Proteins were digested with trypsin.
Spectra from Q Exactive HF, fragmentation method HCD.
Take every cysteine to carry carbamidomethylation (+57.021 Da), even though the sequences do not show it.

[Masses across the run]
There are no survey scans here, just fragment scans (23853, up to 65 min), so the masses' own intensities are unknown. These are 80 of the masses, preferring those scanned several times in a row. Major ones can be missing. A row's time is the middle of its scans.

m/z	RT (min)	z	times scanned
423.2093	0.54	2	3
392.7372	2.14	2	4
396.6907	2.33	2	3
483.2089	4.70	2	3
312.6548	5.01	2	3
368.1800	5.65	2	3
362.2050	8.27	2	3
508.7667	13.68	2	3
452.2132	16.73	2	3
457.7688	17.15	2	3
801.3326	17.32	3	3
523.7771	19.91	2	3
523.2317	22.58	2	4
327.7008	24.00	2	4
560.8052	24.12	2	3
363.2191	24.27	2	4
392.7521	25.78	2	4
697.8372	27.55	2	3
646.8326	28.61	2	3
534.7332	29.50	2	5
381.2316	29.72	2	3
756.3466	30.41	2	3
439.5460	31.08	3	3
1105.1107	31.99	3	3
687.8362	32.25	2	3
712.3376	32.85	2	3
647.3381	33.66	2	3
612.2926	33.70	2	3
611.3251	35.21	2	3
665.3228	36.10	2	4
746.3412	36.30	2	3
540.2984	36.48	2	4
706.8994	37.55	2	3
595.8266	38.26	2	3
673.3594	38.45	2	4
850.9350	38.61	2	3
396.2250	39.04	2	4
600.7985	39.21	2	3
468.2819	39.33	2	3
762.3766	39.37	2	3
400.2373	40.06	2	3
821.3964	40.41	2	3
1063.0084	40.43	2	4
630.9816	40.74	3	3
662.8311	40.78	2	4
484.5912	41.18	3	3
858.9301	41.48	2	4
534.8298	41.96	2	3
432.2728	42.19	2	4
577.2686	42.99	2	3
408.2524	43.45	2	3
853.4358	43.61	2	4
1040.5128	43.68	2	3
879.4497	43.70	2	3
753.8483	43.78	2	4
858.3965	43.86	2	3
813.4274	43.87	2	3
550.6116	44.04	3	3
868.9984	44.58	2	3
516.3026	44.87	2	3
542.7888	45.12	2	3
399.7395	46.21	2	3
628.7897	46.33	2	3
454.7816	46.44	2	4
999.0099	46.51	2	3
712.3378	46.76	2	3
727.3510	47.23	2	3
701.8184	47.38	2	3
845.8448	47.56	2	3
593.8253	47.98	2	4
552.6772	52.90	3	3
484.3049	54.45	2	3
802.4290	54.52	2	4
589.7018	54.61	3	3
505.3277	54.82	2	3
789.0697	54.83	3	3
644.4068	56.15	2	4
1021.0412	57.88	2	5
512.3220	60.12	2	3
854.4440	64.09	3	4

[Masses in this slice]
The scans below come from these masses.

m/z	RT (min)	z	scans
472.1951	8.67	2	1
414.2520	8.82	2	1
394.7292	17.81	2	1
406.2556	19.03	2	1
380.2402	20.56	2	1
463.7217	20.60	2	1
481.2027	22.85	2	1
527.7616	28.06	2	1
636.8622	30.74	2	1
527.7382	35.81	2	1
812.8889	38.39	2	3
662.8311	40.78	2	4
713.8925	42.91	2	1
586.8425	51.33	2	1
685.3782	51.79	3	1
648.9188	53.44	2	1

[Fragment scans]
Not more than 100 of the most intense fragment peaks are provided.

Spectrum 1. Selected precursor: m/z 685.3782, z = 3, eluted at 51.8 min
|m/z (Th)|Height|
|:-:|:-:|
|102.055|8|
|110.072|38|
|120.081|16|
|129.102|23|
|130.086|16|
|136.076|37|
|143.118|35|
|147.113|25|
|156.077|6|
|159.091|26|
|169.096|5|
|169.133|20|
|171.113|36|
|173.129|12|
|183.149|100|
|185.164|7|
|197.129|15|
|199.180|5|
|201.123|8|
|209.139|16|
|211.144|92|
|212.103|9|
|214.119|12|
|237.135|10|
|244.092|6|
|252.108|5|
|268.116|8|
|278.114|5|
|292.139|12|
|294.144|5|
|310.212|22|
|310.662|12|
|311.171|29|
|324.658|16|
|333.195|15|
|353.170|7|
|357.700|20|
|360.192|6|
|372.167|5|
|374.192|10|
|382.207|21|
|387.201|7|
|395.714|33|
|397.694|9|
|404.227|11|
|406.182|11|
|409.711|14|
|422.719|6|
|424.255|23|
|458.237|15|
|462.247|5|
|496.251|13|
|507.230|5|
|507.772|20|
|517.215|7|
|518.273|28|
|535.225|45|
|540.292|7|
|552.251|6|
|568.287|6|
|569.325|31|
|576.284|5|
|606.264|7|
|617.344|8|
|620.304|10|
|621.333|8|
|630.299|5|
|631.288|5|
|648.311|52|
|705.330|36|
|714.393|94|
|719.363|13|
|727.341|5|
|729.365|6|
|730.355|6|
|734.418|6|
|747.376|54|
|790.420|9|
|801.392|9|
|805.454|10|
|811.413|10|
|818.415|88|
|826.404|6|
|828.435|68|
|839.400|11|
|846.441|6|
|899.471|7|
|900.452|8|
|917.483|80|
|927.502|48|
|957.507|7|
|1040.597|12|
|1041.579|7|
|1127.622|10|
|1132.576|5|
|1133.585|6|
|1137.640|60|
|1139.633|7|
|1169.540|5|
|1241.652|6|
Candidate sequences:
1. VAPGHNEIVPLVNPVNAWK, probability 0.99
Fragment assignments: 183.149 (internal-PL-CO) | 714.393 (y(6)) | 211.144 (internal-PL) | 818.415 (b(8)) | 917.483 (b(9)) | 828.435 (y(7)) | 1137.640 (y(10)) | 648.311 (internal-PGHNEI) | 927.502 (y(8)) | 535.225 (internal-PGHNE) | 110.072 (immonium H) | 705.330 (b(7)) | 171.113 (b(2)) | 143.118 (a(2)) | 569.325 (y(10) 2+) | 311.171 (internal-VNP) | 518.273 (y(4)) | 159.091 (immonium W) | 147.113 (y(1)) | 424.255 (internal-PLVN) | 129.102 (y(1)-H2O) | 310.212 (internal-IVP) | 382.207 (internal-PVNA) | 507.772 (b(10) 2+) | 169.133 (internal-VP-CO) | 357.700 (y(6) 2+) | 130.086 (y(1)-NH3) | 197.129 (internal-VP) | 333.195 (y(2)) | 409.711 (b(8) 2+) | 214.119 (internal-VN) | 1040.597 (y(9)) | 292.139 (internal-PGH) | 406.182 (internal-PGHN) | 404.227 (y(3)) | 1127.622 (b(11)) | 811.413 (y(7)-NH3) | 212.103 (internal-NP) | 790.420 (a(8)) | 801.392 (b(8)-NH3) | 617.344 (y(5)) | 102.055 (immonium E) | 900.452 (b(9)-NH3) | 899.471 (b(9)-H2O) | 353.170 (b(7) 2+) | 387.201 (y(3)-NH3) | 568.287 (internal-PVNAW) | 244.092 (internal-NE) | 462.247 (b(5)) | 576.284 (b(6)) | 169.096 (internal-AP) | 252.108 (internal-HN) | 372.167 (internal-NAW)

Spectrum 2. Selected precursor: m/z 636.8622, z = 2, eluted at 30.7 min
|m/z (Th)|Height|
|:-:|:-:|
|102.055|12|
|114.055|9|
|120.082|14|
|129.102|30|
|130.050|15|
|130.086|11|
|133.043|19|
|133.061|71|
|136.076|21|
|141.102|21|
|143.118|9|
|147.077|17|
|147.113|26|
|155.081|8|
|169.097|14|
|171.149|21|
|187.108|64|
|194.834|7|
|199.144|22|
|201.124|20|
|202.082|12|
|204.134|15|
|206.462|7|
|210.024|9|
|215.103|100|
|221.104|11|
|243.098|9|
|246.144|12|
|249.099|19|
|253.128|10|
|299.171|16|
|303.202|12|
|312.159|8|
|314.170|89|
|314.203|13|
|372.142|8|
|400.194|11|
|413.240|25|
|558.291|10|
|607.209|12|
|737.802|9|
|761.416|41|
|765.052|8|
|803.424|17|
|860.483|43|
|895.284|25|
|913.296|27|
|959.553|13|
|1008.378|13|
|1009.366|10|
Candidate sequences:
1. DVVVVGSSNIVGK, probability 0.99
Fragment assignments: 215.103 (b(2)) | 314.170 (b(3)) | 187.108 (a(2)) | 860.483 (y(9)) | 761.416 (y(8)) | 129.102 (y(1)-H2O) | 147.113 (y(1)) | 413.240 (b(4)) | 199.144 (internal-VV) | 171.149 (internal-VV-CO) | 204.134 (y(2)) | 959.553 (y(10)) | 202.082 (internal-SN) | 303.202 (y(3)) | 130.086 (y(1)-NH3)

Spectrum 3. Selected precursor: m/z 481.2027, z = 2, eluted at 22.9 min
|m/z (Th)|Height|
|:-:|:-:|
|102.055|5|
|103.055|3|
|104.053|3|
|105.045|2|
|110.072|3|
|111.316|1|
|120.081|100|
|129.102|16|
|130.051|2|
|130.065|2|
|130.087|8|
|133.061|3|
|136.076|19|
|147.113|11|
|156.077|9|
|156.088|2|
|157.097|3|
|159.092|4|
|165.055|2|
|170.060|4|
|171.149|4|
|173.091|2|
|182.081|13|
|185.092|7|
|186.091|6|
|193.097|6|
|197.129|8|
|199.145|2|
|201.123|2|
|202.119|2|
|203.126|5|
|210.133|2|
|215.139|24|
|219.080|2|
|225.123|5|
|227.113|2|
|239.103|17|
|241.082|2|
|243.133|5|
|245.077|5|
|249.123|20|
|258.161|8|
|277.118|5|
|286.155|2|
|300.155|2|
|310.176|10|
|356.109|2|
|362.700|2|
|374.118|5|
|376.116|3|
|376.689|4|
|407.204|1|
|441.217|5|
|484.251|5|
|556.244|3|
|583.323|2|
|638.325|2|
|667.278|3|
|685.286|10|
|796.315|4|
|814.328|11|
Candidate sequences:
1. FEEDMYK, probability 0.99
Fragment assignments: 120.081 (immonium F) | 249.123 (a(2)) | 136.076 (immonium Y) | 129.102 (y(1)-H2O) | 147.113 (y(1)) | 814.328 (y(6)) | 685.286 (y(5)) | 310.176 (y(2)) | 130.087 (y(1)-NH3) | 277.118 (b(2)) | 102.055 (immonium E) | 245.077 (internal-ED) | 441.217 (y(3)) | 374.118 (internal-EED) | 796.315 (y(6)-H2O) | 556.244 (y(4)) | 667.278 (y(5)-H2O) | 376.116 (internal-EDM) | 104.053 (immonium M) | 356.109 (internal-EED-H2O)

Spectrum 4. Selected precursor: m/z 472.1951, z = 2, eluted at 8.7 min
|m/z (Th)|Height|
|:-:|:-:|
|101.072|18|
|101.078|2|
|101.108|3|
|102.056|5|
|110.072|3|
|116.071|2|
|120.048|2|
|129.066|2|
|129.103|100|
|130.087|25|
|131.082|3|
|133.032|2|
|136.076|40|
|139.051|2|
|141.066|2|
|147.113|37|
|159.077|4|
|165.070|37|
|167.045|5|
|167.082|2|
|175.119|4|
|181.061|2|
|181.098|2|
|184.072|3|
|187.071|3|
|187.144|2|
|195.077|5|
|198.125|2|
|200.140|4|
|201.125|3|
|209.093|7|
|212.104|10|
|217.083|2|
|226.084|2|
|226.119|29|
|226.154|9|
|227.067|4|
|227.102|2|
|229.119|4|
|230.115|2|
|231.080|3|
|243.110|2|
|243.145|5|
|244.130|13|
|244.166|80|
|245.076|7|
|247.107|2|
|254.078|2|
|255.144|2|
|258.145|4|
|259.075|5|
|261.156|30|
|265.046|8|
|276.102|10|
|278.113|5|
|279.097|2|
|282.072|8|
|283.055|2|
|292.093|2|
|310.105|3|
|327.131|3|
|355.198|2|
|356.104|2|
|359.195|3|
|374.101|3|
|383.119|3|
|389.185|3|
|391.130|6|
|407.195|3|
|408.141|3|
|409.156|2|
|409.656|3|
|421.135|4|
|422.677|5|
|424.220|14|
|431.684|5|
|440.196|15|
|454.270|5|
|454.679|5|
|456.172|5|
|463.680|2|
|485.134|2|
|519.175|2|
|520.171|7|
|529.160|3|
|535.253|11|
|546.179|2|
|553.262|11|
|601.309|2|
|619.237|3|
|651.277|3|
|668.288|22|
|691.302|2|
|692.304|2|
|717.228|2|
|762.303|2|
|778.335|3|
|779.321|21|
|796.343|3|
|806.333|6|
Candidate sequences:
1. M[Oxidation]QDEYNK, probability 0.99
Fragment assignments: 129.103 (y(1)-H2O) | 136.076 (immonium Y) | 147.113 (y(1)) | 261.156 (y(2)) | 130.087 (y(1)-NH3) | 668.288 (y(5)) | 779.321 (y(6)-NH3) | 101.072 (immonium Q) | 440.196 (parent-CH4SO 2+) | 424.220 (y(3)) | 244.130 (y(2)-NH3) | 535.253 (y(4)-H2O) | 553.262 (y(4)) | 212.104 (b(2)-CH4SO) | 276.102 (b(2)) | 520.171 (b(4)) | 391.130 (b(3)) | 102.056 (immonium E) | 259.075 (b(2)-NH3) | 456.172 (b(4)-CH4SO) | 243.145 (y(2)-H2O) | 101.108 (immonium K) | 619.237 (b(5)-CH4SO) | 408.141 (internal-DEY) | 796.343 (y(6)) | 327.131 (b(3)-CH4SO) | 778.335 (y(6)-H2O) | 407.195 (y(3)-NH3) | 374.101 (b(3)-NH3) | 463.680 (parent-NH3 2+) | 120.048 (a(1))

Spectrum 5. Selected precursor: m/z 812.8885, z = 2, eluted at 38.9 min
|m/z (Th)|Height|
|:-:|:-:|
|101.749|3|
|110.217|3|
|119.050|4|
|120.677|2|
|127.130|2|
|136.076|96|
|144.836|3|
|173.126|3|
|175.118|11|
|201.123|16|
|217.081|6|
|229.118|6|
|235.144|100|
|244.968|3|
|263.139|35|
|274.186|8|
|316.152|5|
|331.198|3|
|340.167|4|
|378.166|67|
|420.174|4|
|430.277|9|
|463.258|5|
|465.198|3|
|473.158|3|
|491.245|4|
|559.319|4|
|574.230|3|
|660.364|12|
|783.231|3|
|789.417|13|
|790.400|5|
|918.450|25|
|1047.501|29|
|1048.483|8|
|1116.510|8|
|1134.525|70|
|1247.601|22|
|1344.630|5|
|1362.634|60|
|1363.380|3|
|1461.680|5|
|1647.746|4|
Candidate sequences:
1. YVDLSEEETEGVVR, probability 0.99
Fragment assignments: 235.144 (a(2)) | 136.076 (immonium Y) | 1134.525 (y(10)) | 378.166 (b(3)) | 1362.634 (y(12)) | 263.139 (b(2)) | 1047.501 (y(9)) | 918.450 (y(8)) | 1247.601 (y(11)) | 201.123 (internal-LS) | 789.417 (y(7)) | 660.364 (y(6)) | 175.118 (y(1)) | 430.277 (y(4)) | 274.186 (y(2)) | 1116.510 (y(10)-H2O) | 229.118 (internal-DL) | 217.081 (internal-SE) | 1344.630 (y(12)-H2O) | 316.152 (internal-DLS) | 1461.680 (y(13)) | 491.245 (b(4)) | 559.319 (y(5)) | 173.126 (internal-LS-CO)

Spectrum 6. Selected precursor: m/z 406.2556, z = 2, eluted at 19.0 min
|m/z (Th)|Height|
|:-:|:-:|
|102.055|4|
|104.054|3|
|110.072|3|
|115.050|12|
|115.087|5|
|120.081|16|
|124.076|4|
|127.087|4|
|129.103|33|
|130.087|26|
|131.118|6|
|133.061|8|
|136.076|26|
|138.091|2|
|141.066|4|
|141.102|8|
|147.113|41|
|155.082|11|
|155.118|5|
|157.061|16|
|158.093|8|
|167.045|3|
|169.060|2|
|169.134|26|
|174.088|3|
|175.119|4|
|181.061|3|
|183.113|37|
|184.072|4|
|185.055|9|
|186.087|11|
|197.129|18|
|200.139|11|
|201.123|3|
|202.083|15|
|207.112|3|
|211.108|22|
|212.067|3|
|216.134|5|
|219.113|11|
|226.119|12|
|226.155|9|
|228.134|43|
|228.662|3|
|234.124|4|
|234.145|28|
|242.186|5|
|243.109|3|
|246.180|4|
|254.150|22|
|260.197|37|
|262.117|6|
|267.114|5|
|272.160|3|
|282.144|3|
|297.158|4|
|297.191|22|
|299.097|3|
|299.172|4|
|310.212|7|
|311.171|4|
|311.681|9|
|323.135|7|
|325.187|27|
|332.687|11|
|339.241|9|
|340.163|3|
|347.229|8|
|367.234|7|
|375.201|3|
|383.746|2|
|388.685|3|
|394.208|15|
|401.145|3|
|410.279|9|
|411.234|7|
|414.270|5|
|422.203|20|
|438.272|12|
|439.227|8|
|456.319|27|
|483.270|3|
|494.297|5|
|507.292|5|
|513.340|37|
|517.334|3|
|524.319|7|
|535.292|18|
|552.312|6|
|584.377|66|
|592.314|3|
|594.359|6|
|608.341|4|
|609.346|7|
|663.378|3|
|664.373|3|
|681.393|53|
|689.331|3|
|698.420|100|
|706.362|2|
Candidate sequences:
1. INAGPVIK, probability 0.99
Fragment assignments: 698.420 (y(7)) | 584.377 (y(6)) | 681.393 (y(7)-NH3) | 228.134 (b(2)) | 147.113 (y(1)) | 260.197 (y(2)) | 513.340 (y(5)) | 129.103 (y(1)-H2O) | 325.187 (internal-AGPV) | 456.319 (y(4)) | 130.087 (y(1)-NH3) | 169.134 (internal-PV-CO) | 211.108 (b(2)-NH3) | 254.150 (internal-GPV) | 197.129 (internal-PV) | 535.292 (b(6)-NH3) | 226.119 (internal-AGP) | 200.139 (a(2)) | 155.082 (internal-GP) | 186.087 (internal-NA) | 158.093 (internal-NA-CO) | 310.212 (internal-PVI) | 524.319 (a(6)) | 367.234 (internal-GPVI) | 552.312 (b(6)) | 242.186 (y(2)-H2O) | 127.087 (internal-GP-CO) | 299.172 (b(3)) | 243.109 (internal-NAG) | 228.662 (y(4) 2+) | 340.163 (internal-NAGP) | 282.144 (b(3)-NH3)

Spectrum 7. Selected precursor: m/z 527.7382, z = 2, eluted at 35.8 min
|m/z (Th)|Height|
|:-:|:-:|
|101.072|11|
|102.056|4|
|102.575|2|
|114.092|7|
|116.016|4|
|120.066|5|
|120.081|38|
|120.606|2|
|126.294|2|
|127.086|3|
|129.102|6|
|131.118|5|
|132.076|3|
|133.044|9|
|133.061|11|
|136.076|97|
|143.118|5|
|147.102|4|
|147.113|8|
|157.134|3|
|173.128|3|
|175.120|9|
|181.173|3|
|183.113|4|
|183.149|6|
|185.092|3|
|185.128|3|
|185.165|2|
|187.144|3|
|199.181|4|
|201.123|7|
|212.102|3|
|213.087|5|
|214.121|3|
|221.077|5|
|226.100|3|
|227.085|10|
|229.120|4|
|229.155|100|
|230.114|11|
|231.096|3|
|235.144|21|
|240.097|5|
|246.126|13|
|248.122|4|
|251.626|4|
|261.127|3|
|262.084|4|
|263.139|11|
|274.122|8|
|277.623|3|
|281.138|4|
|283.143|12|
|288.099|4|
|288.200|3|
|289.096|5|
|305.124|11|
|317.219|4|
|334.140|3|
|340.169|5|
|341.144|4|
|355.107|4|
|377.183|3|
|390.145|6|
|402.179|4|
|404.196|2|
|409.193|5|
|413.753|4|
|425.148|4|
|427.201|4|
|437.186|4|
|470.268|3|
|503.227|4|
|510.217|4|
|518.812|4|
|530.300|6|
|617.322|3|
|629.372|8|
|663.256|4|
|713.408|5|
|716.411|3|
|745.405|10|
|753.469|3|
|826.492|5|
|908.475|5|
Candidate sequences:
1. LCQTCYPL, probability 0.95
Fragment assignments: 229.155 (y(2)) | 136.076 (immonium Y) | 246.126 (a(2)) | 101.072 (immonium Q) | 133.044 (immonium C(cam)) | 274.122 (b(2)) | 114.092 (y(1)-H2O) | 390.145 (internal-CQT) | 503.227 (b(4)) | 402.179 (b(3)) | 663.256 (b(5)) | 425.148 (internal-TCY)

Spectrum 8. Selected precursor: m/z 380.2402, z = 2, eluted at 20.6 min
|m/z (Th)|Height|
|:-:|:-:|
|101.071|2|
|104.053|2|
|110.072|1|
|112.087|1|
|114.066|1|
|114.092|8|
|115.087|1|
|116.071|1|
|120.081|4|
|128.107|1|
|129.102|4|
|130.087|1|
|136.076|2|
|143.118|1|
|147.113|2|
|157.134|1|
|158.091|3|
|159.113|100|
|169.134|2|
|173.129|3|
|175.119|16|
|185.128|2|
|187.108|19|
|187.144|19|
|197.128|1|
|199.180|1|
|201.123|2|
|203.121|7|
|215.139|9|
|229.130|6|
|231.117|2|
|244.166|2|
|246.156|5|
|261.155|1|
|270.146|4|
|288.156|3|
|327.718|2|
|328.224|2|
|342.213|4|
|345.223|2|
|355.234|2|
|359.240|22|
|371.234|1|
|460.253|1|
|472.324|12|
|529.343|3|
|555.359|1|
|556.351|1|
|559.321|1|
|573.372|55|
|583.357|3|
Candidate sequences:
1. SVTIIAR, probability 0.95
Fragment assignments: 159.113 (a(2)) | 573.372 (y(5)) | 359.240 (y(3)) | 187.108 (b(2)) | 187.144 (internal-TI-CO) | 175.119 (y(1)) | 472.324 (y(4)) | 215.139 (internal-TI) | 229.130 (y(2)-NH3) | 246.156 (y(2)) | 342.213 (y(3)-NH3) | 270.146 (b(3)-H2O) | 288.156 (b(3)) | 173.129 (internal-VT-CO) | 158.091 (y(1)-NH3) | 185.128 (internal-IA) | 328.224 (internal-TII) | 201.123 (internal-VT) | 327.718 (y(6)-H2O 2+) | 197.128 (internal-TI-H2O) | 112.087 (immonium R-NH3) | 371.234 (parent-H2O 2+) | 556.351 (y(5)-NH3) | 555.359 (y(5)-H2O) | 157.134 (internal-IA-CO)

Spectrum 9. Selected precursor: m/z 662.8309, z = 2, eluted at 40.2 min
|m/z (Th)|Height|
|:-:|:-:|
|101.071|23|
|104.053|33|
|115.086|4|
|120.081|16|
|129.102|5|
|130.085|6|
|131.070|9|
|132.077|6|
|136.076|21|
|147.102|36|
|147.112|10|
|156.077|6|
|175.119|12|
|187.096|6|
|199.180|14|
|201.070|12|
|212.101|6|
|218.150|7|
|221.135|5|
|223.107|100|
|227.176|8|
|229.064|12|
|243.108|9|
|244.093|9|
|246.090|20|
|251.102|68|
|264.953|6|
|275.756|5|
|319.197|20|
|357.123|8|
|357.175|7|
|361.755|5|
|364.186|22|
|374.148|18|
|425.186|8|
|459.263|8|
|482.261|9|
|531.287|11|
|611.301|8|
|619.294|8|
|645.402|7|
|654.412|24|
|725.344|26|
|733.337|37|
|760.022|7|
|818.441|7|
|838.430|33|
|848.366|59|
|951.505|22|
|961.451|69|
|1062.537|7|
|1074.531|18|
Candidate sequences:
1. MNQLINEYTAK, probability 0.99
Fragment assignments: 104.053 (immonium M) | 838.430 (y(7)) | 725.344 (y(6)) | 101.071 (immonium Q) | 951.505 (y(8)) | 136.076 (immonium Y) | 319.197 (y(3)) | 246.090 (b(2)) | 374.148 (b(3)) | 229.064 (b(2)-NH3) | 531.287 (y(9)-H2O 2+) | 147.112 (y(1)) | 482.261 (y(4)) | 357.123 (b(3)-NH3) | 611.301 (y(5)) | 1062.537 (y(9)-NH3) | 218.150 (y(2)) | 357.175 (internal-INE) | 130.085 (y(1)-NH3) | 129.102 (y(1)-H2O)

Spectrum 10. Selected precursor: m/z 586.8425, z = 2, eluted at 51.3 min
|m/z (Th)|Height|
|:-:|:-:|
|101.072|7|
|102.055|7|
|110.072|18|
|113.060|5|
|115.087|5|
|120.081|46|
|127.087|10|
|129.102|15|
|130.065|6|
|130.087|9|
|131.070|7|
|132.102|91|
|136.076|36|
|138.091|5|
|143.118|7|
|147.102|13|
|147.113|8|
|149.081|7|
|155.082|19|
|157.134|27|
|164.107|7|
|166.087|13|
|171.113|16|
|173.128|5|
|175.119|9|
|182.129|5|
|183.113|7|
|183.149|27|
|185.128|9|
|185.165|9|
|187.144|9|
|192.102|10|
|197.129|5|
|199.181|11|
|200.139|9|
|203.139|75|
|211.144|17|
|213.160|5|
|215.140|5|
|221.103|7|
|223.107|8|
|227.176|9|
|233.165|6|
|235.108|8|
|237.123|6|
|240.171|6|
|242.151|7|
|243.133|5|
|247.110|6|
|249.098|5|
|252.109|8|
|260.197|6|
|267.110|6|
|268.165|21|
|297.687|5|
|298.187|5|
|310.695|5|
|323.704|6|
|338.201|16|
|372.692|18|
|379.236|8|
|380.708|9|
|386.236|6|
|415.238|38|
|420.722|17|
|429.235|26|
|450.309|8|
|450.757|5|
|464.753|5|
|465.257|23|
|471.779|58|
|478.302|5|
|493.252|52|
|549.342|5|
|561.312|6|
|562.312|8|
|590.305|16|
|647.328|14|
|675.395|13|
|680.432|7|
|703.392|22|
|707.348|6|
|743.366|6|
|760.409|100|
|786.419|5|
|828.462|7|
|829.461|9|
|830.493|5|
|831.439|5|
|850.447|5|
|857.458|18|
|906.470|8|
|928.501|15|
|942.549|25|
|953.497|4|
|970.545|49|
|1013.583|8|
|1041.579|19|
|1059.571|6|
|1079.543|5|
Candidate sequences:
1. LGANHPIGPLAL, probability 0.99
Fragment assignments: 760.409 (b(8)) | 132.102 (y(1)) | 203.139 (y(2)) | 493.252 (b(5)) | 970.545 (b(10)) | 429.235 (b(9) 2+) | 942.549 (a(10)) | 465.257 (a(5)) | 703.392 (b(7)) | 268.165 (internal-PIG) | 1041.579 (b(11)) | 110.072 (immonium H) | 857.458 (b(9)) | 420.722 (b(9)-NH3 2+) | 171.113 (b(2)) | 590.305 (b(6)) | 675.395 (a(7)) | 185.128 (y(2)-H2O) | 380.708 (b(8) 2+) | 1013.583 (a(11)) | 562.312 (a(6)) | 680.432 (y(7)) | 242.151 (b(3)) | 143.118 (a(2)) | 549.342 (internal-PIGPLA) | 478.302 (internal-PIGPL)

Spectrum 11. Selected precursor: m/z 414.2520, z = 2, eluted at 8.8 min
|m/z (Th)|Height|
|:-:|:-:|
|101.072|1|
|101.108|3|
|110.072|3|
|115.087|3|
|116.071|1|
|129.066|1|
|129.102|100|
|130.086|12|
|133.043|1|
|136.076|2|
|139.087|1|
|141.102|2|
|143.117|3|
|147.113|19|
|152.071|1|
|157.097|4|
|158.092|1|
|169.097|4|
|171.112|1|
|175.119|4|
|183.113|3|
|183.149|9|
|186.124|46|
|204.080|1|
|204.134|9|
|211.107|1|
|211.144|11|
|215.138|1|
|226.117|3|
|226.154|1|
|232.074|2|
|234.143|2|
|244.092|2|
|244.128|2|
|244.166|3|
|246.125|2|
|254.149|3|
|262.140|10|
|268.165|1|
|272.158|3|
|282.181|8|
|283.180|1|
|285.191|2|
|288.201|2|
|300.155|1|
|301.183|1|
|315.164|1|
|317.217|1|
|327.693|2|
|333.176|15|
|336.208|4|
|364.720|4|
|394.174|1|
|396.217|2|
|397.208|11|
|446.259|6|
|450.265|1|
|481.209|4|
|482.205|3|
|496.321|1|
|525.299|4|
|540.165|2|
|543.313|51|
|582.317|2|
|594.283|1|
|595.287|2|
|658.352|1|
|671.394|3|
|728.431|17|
Candidate sequences:
1. VGKPLADK, probability 0.99
Fragment assignments: 129.102 (a(2)) | 543.313 (y(5)) | 186.124 (internal-GK) | 147.113 (y(1)) | 728.431 (y(7)) | 333.176 (y(3)) | 130.086 (y(1)-NH3) | 397.208 (internal-PLAD) | 211.144 (internal-PL) | 262.140 (y(2)) | 183.149 (internal-PL-CO) | 282.181 (internal-PLA) | 446.259 (y(4)) | 525.299 (y(5)-H2O) | 336.208 (y(6) 2+) | 157.097 (b(2)) | 364.720 (y(7) 2+) | 183.113 (b(4)-NH3 2+) | 272.158 (y(5) 2+) | 101.108 (immonium K) | 285.191 (b(3)) | 327.693 (y(6)-NH3 2+) | 244.128 (y(2)-H2O) | 139.087 (b(2)-H2O) | 315.164 (y(3)-H2O) | 300.155 (internal-LAD) | 226.154 (internal-KP) | 268.165 (b(3)-NH3)

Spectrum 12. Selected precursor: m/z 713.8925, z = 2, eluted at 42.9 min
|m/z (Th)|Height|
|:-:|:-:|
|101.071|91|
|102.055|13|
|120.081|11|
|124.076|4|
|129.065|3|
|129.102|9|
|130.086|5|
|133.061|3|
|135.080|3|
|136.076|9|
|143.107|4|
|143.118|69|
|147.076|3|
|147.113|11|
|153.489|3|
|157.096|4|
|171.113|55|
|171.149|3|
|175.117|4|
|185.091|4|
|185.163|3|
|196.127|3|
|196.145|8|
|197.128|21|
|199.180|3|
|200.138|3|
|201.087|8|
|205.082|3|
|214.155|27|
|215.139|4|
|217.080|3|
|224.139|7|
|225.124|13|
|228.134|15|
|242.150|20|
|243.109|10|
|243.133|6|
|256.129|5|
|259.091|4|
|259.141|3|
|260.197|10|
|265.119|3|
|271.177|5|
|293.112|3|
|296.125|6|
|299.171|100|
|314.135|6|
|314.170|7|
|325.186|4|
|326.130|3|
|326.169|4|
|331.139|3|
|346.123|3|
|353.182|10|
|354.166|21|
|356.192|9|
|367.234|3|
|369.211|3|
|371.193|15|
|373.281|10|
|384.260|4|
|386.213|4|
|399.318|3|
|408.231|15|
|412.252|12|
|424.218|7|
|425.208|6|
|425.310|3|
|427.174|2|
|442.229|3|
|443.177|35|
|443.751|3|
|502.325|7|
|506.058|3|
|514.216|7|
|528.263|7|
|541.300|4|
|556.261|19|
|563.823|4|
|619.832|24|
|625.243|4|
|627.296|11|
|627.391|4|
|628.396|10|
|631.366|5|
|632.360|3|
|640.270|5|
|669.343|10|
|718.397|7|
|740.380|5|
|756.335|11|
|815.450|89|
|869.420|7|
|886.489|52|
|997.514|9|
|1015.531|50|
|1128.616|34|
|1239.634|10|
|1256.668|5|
Candidate sequences:
1. AVQLEAPSEEIIK, probability 0.99
Fragment assignments: 299.171 (b(3)) | 101.071 (immonium Q) | 815.450 (y(7)) | 143.118 (a(2)) | 171.113 (b(2)) | 886.489 (y(8)) | 1015.531 (y(9)) | 443.177 (internal-PSEE) | 1128.616 (y(10)) | 214.155 (internal-QL-CO) | 619.832 (y(11)-H2O 2+) | 242.150 (internal-QL) | 556.261 (internal-PSEEI) | 371.193 (internal-QLE) | 228.134 (internal-VQ) | 408.231 (y(7) 2+) | 225.124 (internal-LE-H2O) | 102.055 (immonium E) | 412.252 (b(4)) | 147.113 (y(1)) | 353.182 (internal-QLE-H2O) | 373.281 (y(3)) | 260.197 (y(2)) | 669.343 (internal-PSEEII) | 997.514 (y(9)-H2O) | 129.102 (y(1)-H2O) | 201.087 (internal-EA) | 502.325 (y(4)) | 718.397 (y(6)) | 314.170 (internal-LEA) | 243.133 (internal-LE) | 314.135 (internal-PSE) | 296.125 (internal-PSE-H2O) | 130.086 (y(1)-NH3) | 1256.668 (y(11)) | 256.129 (internal-APS) | 631.366 (y(5)) | 271.177 (a(3)) | 384.260 (a(4)) | 541.300 (b(5)) | 185.091 (internal-PS) | 215.139 (internal-LE-CO) | 157.096 (internal-PS-CO) | 259.091 (internal-EE) | 217.080 (internal-SE) | 200.138 (internal-VQ-CO) | 346.123 (internal-SEE) | 442.229 (internal-QLEA) | 443.751 (y(8) 2+)

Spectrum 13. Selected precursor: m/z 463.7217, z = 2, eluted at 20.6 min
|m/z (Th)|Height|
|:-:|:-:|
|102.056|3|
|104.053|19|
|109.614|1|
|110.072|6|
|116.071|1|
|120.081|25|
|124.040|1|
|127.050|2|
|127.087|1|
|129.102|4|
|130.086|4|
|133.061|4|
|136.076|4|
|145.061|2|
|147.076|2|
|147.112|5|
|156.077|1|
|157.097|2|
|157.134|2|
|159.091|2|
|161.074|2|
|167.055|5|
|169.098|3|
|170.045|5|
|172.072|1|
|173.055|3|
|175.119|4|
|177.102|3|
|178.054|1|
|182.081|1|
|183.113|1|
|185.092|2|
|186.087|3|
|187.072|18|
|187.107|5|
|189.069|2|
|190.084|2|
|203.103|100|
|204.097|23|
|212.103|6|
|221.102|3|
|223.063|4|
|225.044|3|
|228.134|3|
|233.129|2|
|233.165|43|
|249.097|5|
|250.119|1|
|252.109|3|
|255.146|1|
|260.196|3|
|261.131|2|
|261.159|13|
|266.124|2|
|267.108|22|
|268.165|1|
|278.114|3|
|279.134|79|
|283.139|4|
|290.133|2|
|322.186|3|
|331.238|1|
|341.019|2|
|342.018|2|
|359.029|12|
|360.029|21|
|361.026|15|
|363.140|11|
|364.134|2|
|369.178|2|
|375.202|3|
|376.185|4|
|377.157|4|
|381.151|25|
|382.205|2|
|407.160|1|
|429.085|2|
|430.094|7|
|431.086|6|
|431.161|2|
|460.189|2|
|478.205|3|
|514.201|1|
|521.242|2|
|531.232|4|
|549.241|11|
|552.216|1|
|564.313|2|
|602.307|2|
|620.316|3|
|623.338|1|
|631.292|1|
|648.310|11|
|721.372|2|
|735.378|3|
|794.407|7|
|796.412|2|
Candidate sequences:
1. EHNPAVPY, probability 0.98
Fragment assignments: 279.134 (y(2)) | 381.151 (b(3)) | 267.108 (b(2)) | 549.241 (b(5)) | 363.140 (b(3)-H2O) | 648.310 (b(6)) | 110.072 (immonium H) | 249.097 (b(2)-H2O) | 531.232 (b(5)-H2O) | 136.076 (immonium Y) | 283.139 (internal-NPA) | 620.316 (a(6)) | 102.056 (a(1)) | 478.205 (b(4)) | 460.189 (b(4)-H2O) | 382.205 (internal-NPAV) | 182.081 (y(1)) | 268.165 (internal-PAV)

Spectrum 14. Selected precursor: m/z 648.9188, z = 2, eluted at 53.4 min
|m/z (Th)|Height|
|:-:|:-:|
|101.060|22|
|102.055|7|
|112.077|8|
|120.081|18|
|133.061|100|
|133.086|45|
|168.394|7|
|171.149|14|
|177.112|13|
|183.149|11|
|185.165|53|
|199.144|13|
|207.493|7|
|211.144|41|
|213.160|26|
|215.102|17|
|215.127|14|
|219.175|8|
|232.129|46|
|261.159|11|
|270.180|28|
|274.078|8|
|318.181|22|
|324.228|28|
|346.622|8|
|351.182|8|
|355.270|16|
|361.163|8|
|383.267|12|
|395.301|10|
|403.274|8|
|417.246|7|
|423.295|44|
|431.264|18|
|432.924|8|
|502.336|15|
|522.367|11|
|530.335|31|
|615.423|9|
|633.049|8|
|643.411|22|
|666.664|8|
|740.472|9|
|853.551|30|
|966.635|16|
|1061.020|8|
Candidate sequences:
1. VLGLFIPLIVVN, probability 0.99
Fragment assignments: 133.061 (y(1)) | 185.165 (a(2)) | 232.129 (y(2)) | 423.295 (internal-PLIV) | 211.144 (internal-IP) | 530.335 (b(5)) | 853.551 (b(8)) | 270.180 (b(3)) | 324.228 (internal-IPL) | 213.160 (b(2)) | 643.411 (b(6)) | 318.181 (internal-GLF) | 431.264 (internal-LGLF) | 120.081 (immonium F) | 215.102 (y(2)-NH3) | 966.635 (b(9)) | 355.270 (a(4)) | 502.336 (a(5)) | 171.149 (internal-VV-CO) | 199.144 (internal-VV) | 383.267 (b(4)) | 183.149 (internal-IP-CO) | 522.367 (internal-PLIVV) | 261.159 (internal-LF) | 615.423 (a(6)) | 740.472 (b(7))

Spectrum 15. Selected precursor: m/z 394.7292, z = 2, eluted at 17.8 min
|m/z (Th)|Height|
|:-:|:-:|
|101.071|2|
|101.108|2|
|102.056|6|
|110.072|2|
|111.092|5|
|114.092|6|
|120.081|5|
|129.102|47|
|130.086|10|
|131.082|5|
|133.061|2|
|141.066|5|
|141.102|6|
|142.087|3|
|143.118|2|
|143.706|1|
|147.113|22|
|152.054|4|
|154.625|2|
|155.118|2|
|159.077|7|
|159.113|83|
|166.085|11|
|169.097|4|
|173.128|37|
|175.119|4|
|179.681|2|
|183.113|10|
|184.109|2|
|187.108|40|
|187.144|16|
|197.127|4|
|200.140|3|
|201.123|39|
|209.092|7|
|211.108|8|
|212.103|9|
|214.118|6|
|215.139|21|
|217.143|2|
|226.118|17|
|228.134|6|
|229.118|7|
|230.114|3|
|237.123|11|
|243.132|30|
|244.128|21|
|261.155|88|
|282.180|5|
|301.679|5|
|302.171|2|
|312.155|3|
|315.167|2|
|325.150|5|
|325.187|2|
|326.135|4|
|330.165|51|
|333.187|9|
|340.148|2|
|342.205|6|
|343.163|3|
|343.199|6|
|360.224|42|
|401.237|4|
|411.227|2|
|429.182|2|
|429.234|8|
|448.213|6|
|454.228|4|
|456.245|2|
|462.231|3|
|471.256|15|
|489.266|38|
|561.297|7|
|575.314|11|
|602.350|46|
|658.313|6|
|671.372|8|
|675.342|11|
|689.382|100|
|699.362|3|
Candidate sequences:
1. VSLEVNK, probability 0.99
Fragment assignments: 689.382 (y(6)) | 261.155 (y(2)) | 159.113 (a(2)) | 330.165 (internal-SLE) | 129.102 (y(1)-H2O) | 602.350 (y(5)) | 360.224 (y(3)) | 187.108 (b(2)) | 201.123 (internal-SL) | 489.266 (y(4)) | 173.128 (internal-SL-CO) | 243.132 (internal-LE) | 147.113 (y(1)) | 215.139 (internal-LE-CO) | 244.128 (y(2)-NH3) | 471.256 (y(4)-H2O) | 183.113 (internal-SL-H2O) | 130.086 (y(1)-NH3) | 429.234 (b(4)) | 671.372 (y(6)-H2O) | 211.108 (internal-EV-H2O) | 229.118 (internal-EV) | 343.199 (y(3)-NH3) | 342.205 (internal-LEV) | 102.056 (immonium E) | 214.118 (internal-VN) | 282.180 (b(3)-H2O) | 301.679 (y(5) 2+) | 325.150 (internal-EVN-H2O) | 169.097 (b(2)-H2O) | 401.237 (a(4)) | 312.155 (internal-SLE-H2O) | 343.163 (internal-EVN) | 411.227 (b(4)-H2O) | 456.245 (internal-LEVN) | 101.108 (immonium K)

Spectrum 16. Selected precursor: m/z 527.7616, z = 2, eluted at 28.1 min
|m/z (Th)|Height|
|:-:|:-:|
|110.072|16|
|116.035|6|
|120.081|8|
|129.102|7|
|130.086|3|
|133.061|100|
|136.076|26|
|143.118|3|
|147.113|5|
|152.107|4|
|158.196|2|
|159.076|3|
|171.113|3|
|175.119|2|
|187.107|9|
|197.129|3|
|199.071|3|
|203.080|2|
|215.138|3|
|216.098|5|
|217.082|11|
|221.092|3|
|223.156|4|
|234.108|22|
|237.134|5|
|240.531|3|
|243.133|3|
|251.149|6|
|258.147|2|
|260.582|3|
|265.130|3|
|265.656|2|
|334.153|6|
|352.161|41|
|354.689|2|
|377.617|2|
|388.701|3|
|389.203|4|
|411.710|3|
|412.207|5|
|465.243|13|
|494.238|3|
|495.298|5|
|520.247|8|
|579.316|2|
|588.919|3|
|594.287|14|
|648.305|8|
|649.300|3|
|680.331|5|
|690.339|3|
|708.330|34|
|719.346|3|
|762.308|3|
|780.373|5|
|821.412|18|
Candidate sequences:
1. DVHIENLTN, probability 0.99
Fragment assignments: 133.061 (y(1)) | 352.161 (b(3)) | 708.330 (b(6)) | 234.108 (y(2)) | 821.412 (b(7)) | 110.072 (immonium H) | 594.287 (b(5)) | 465.243 (b(4)) | 217.082 (y(2)-NH3) | 187.107 (a(2)) | 116.035 (y(1)-NH3) | 251.149 (internal-HI) | 334.153 (b(3)-H2O) | 216.098 (y(2)-H2O) | 237.134 (internal-VH) | 680.331 (a(6)) | 223.156 (internal-HI-CO) | 411.710 (y(7)-H2O 2+) | 215.138 (internal-LT) | 197.129 (internal-LT-H2O) | 243.133 (internal-IE)

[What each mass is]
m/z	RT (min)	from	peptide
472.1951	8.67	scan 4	M[Oxidation]QDEYNK
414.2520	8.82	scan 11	VGKPLADK
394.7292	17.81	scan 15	VSLEVNK
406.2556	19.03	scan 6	INAGPVIK
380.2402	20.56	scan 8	SVTIIAR
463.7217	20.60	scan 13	EHNPAVPY
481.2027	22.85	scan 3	FEEDMYK
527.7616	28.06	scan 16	DVHIENLTN
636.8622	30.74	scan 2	DVVVVGSSNIVGK
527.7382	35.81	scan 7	LCQTCYPL
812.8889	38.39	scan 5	YVDLSEEETEGVVR
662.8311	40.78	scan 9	MNQLINEYTAK
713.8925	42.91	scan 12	AVQLEAPSEEIIK
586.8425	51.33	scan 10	LGANHPIGPLAL
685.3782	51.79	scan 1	VAPGHNEIVPLVNPVNAWK
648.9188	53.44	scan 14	VLGLFIPLIVVN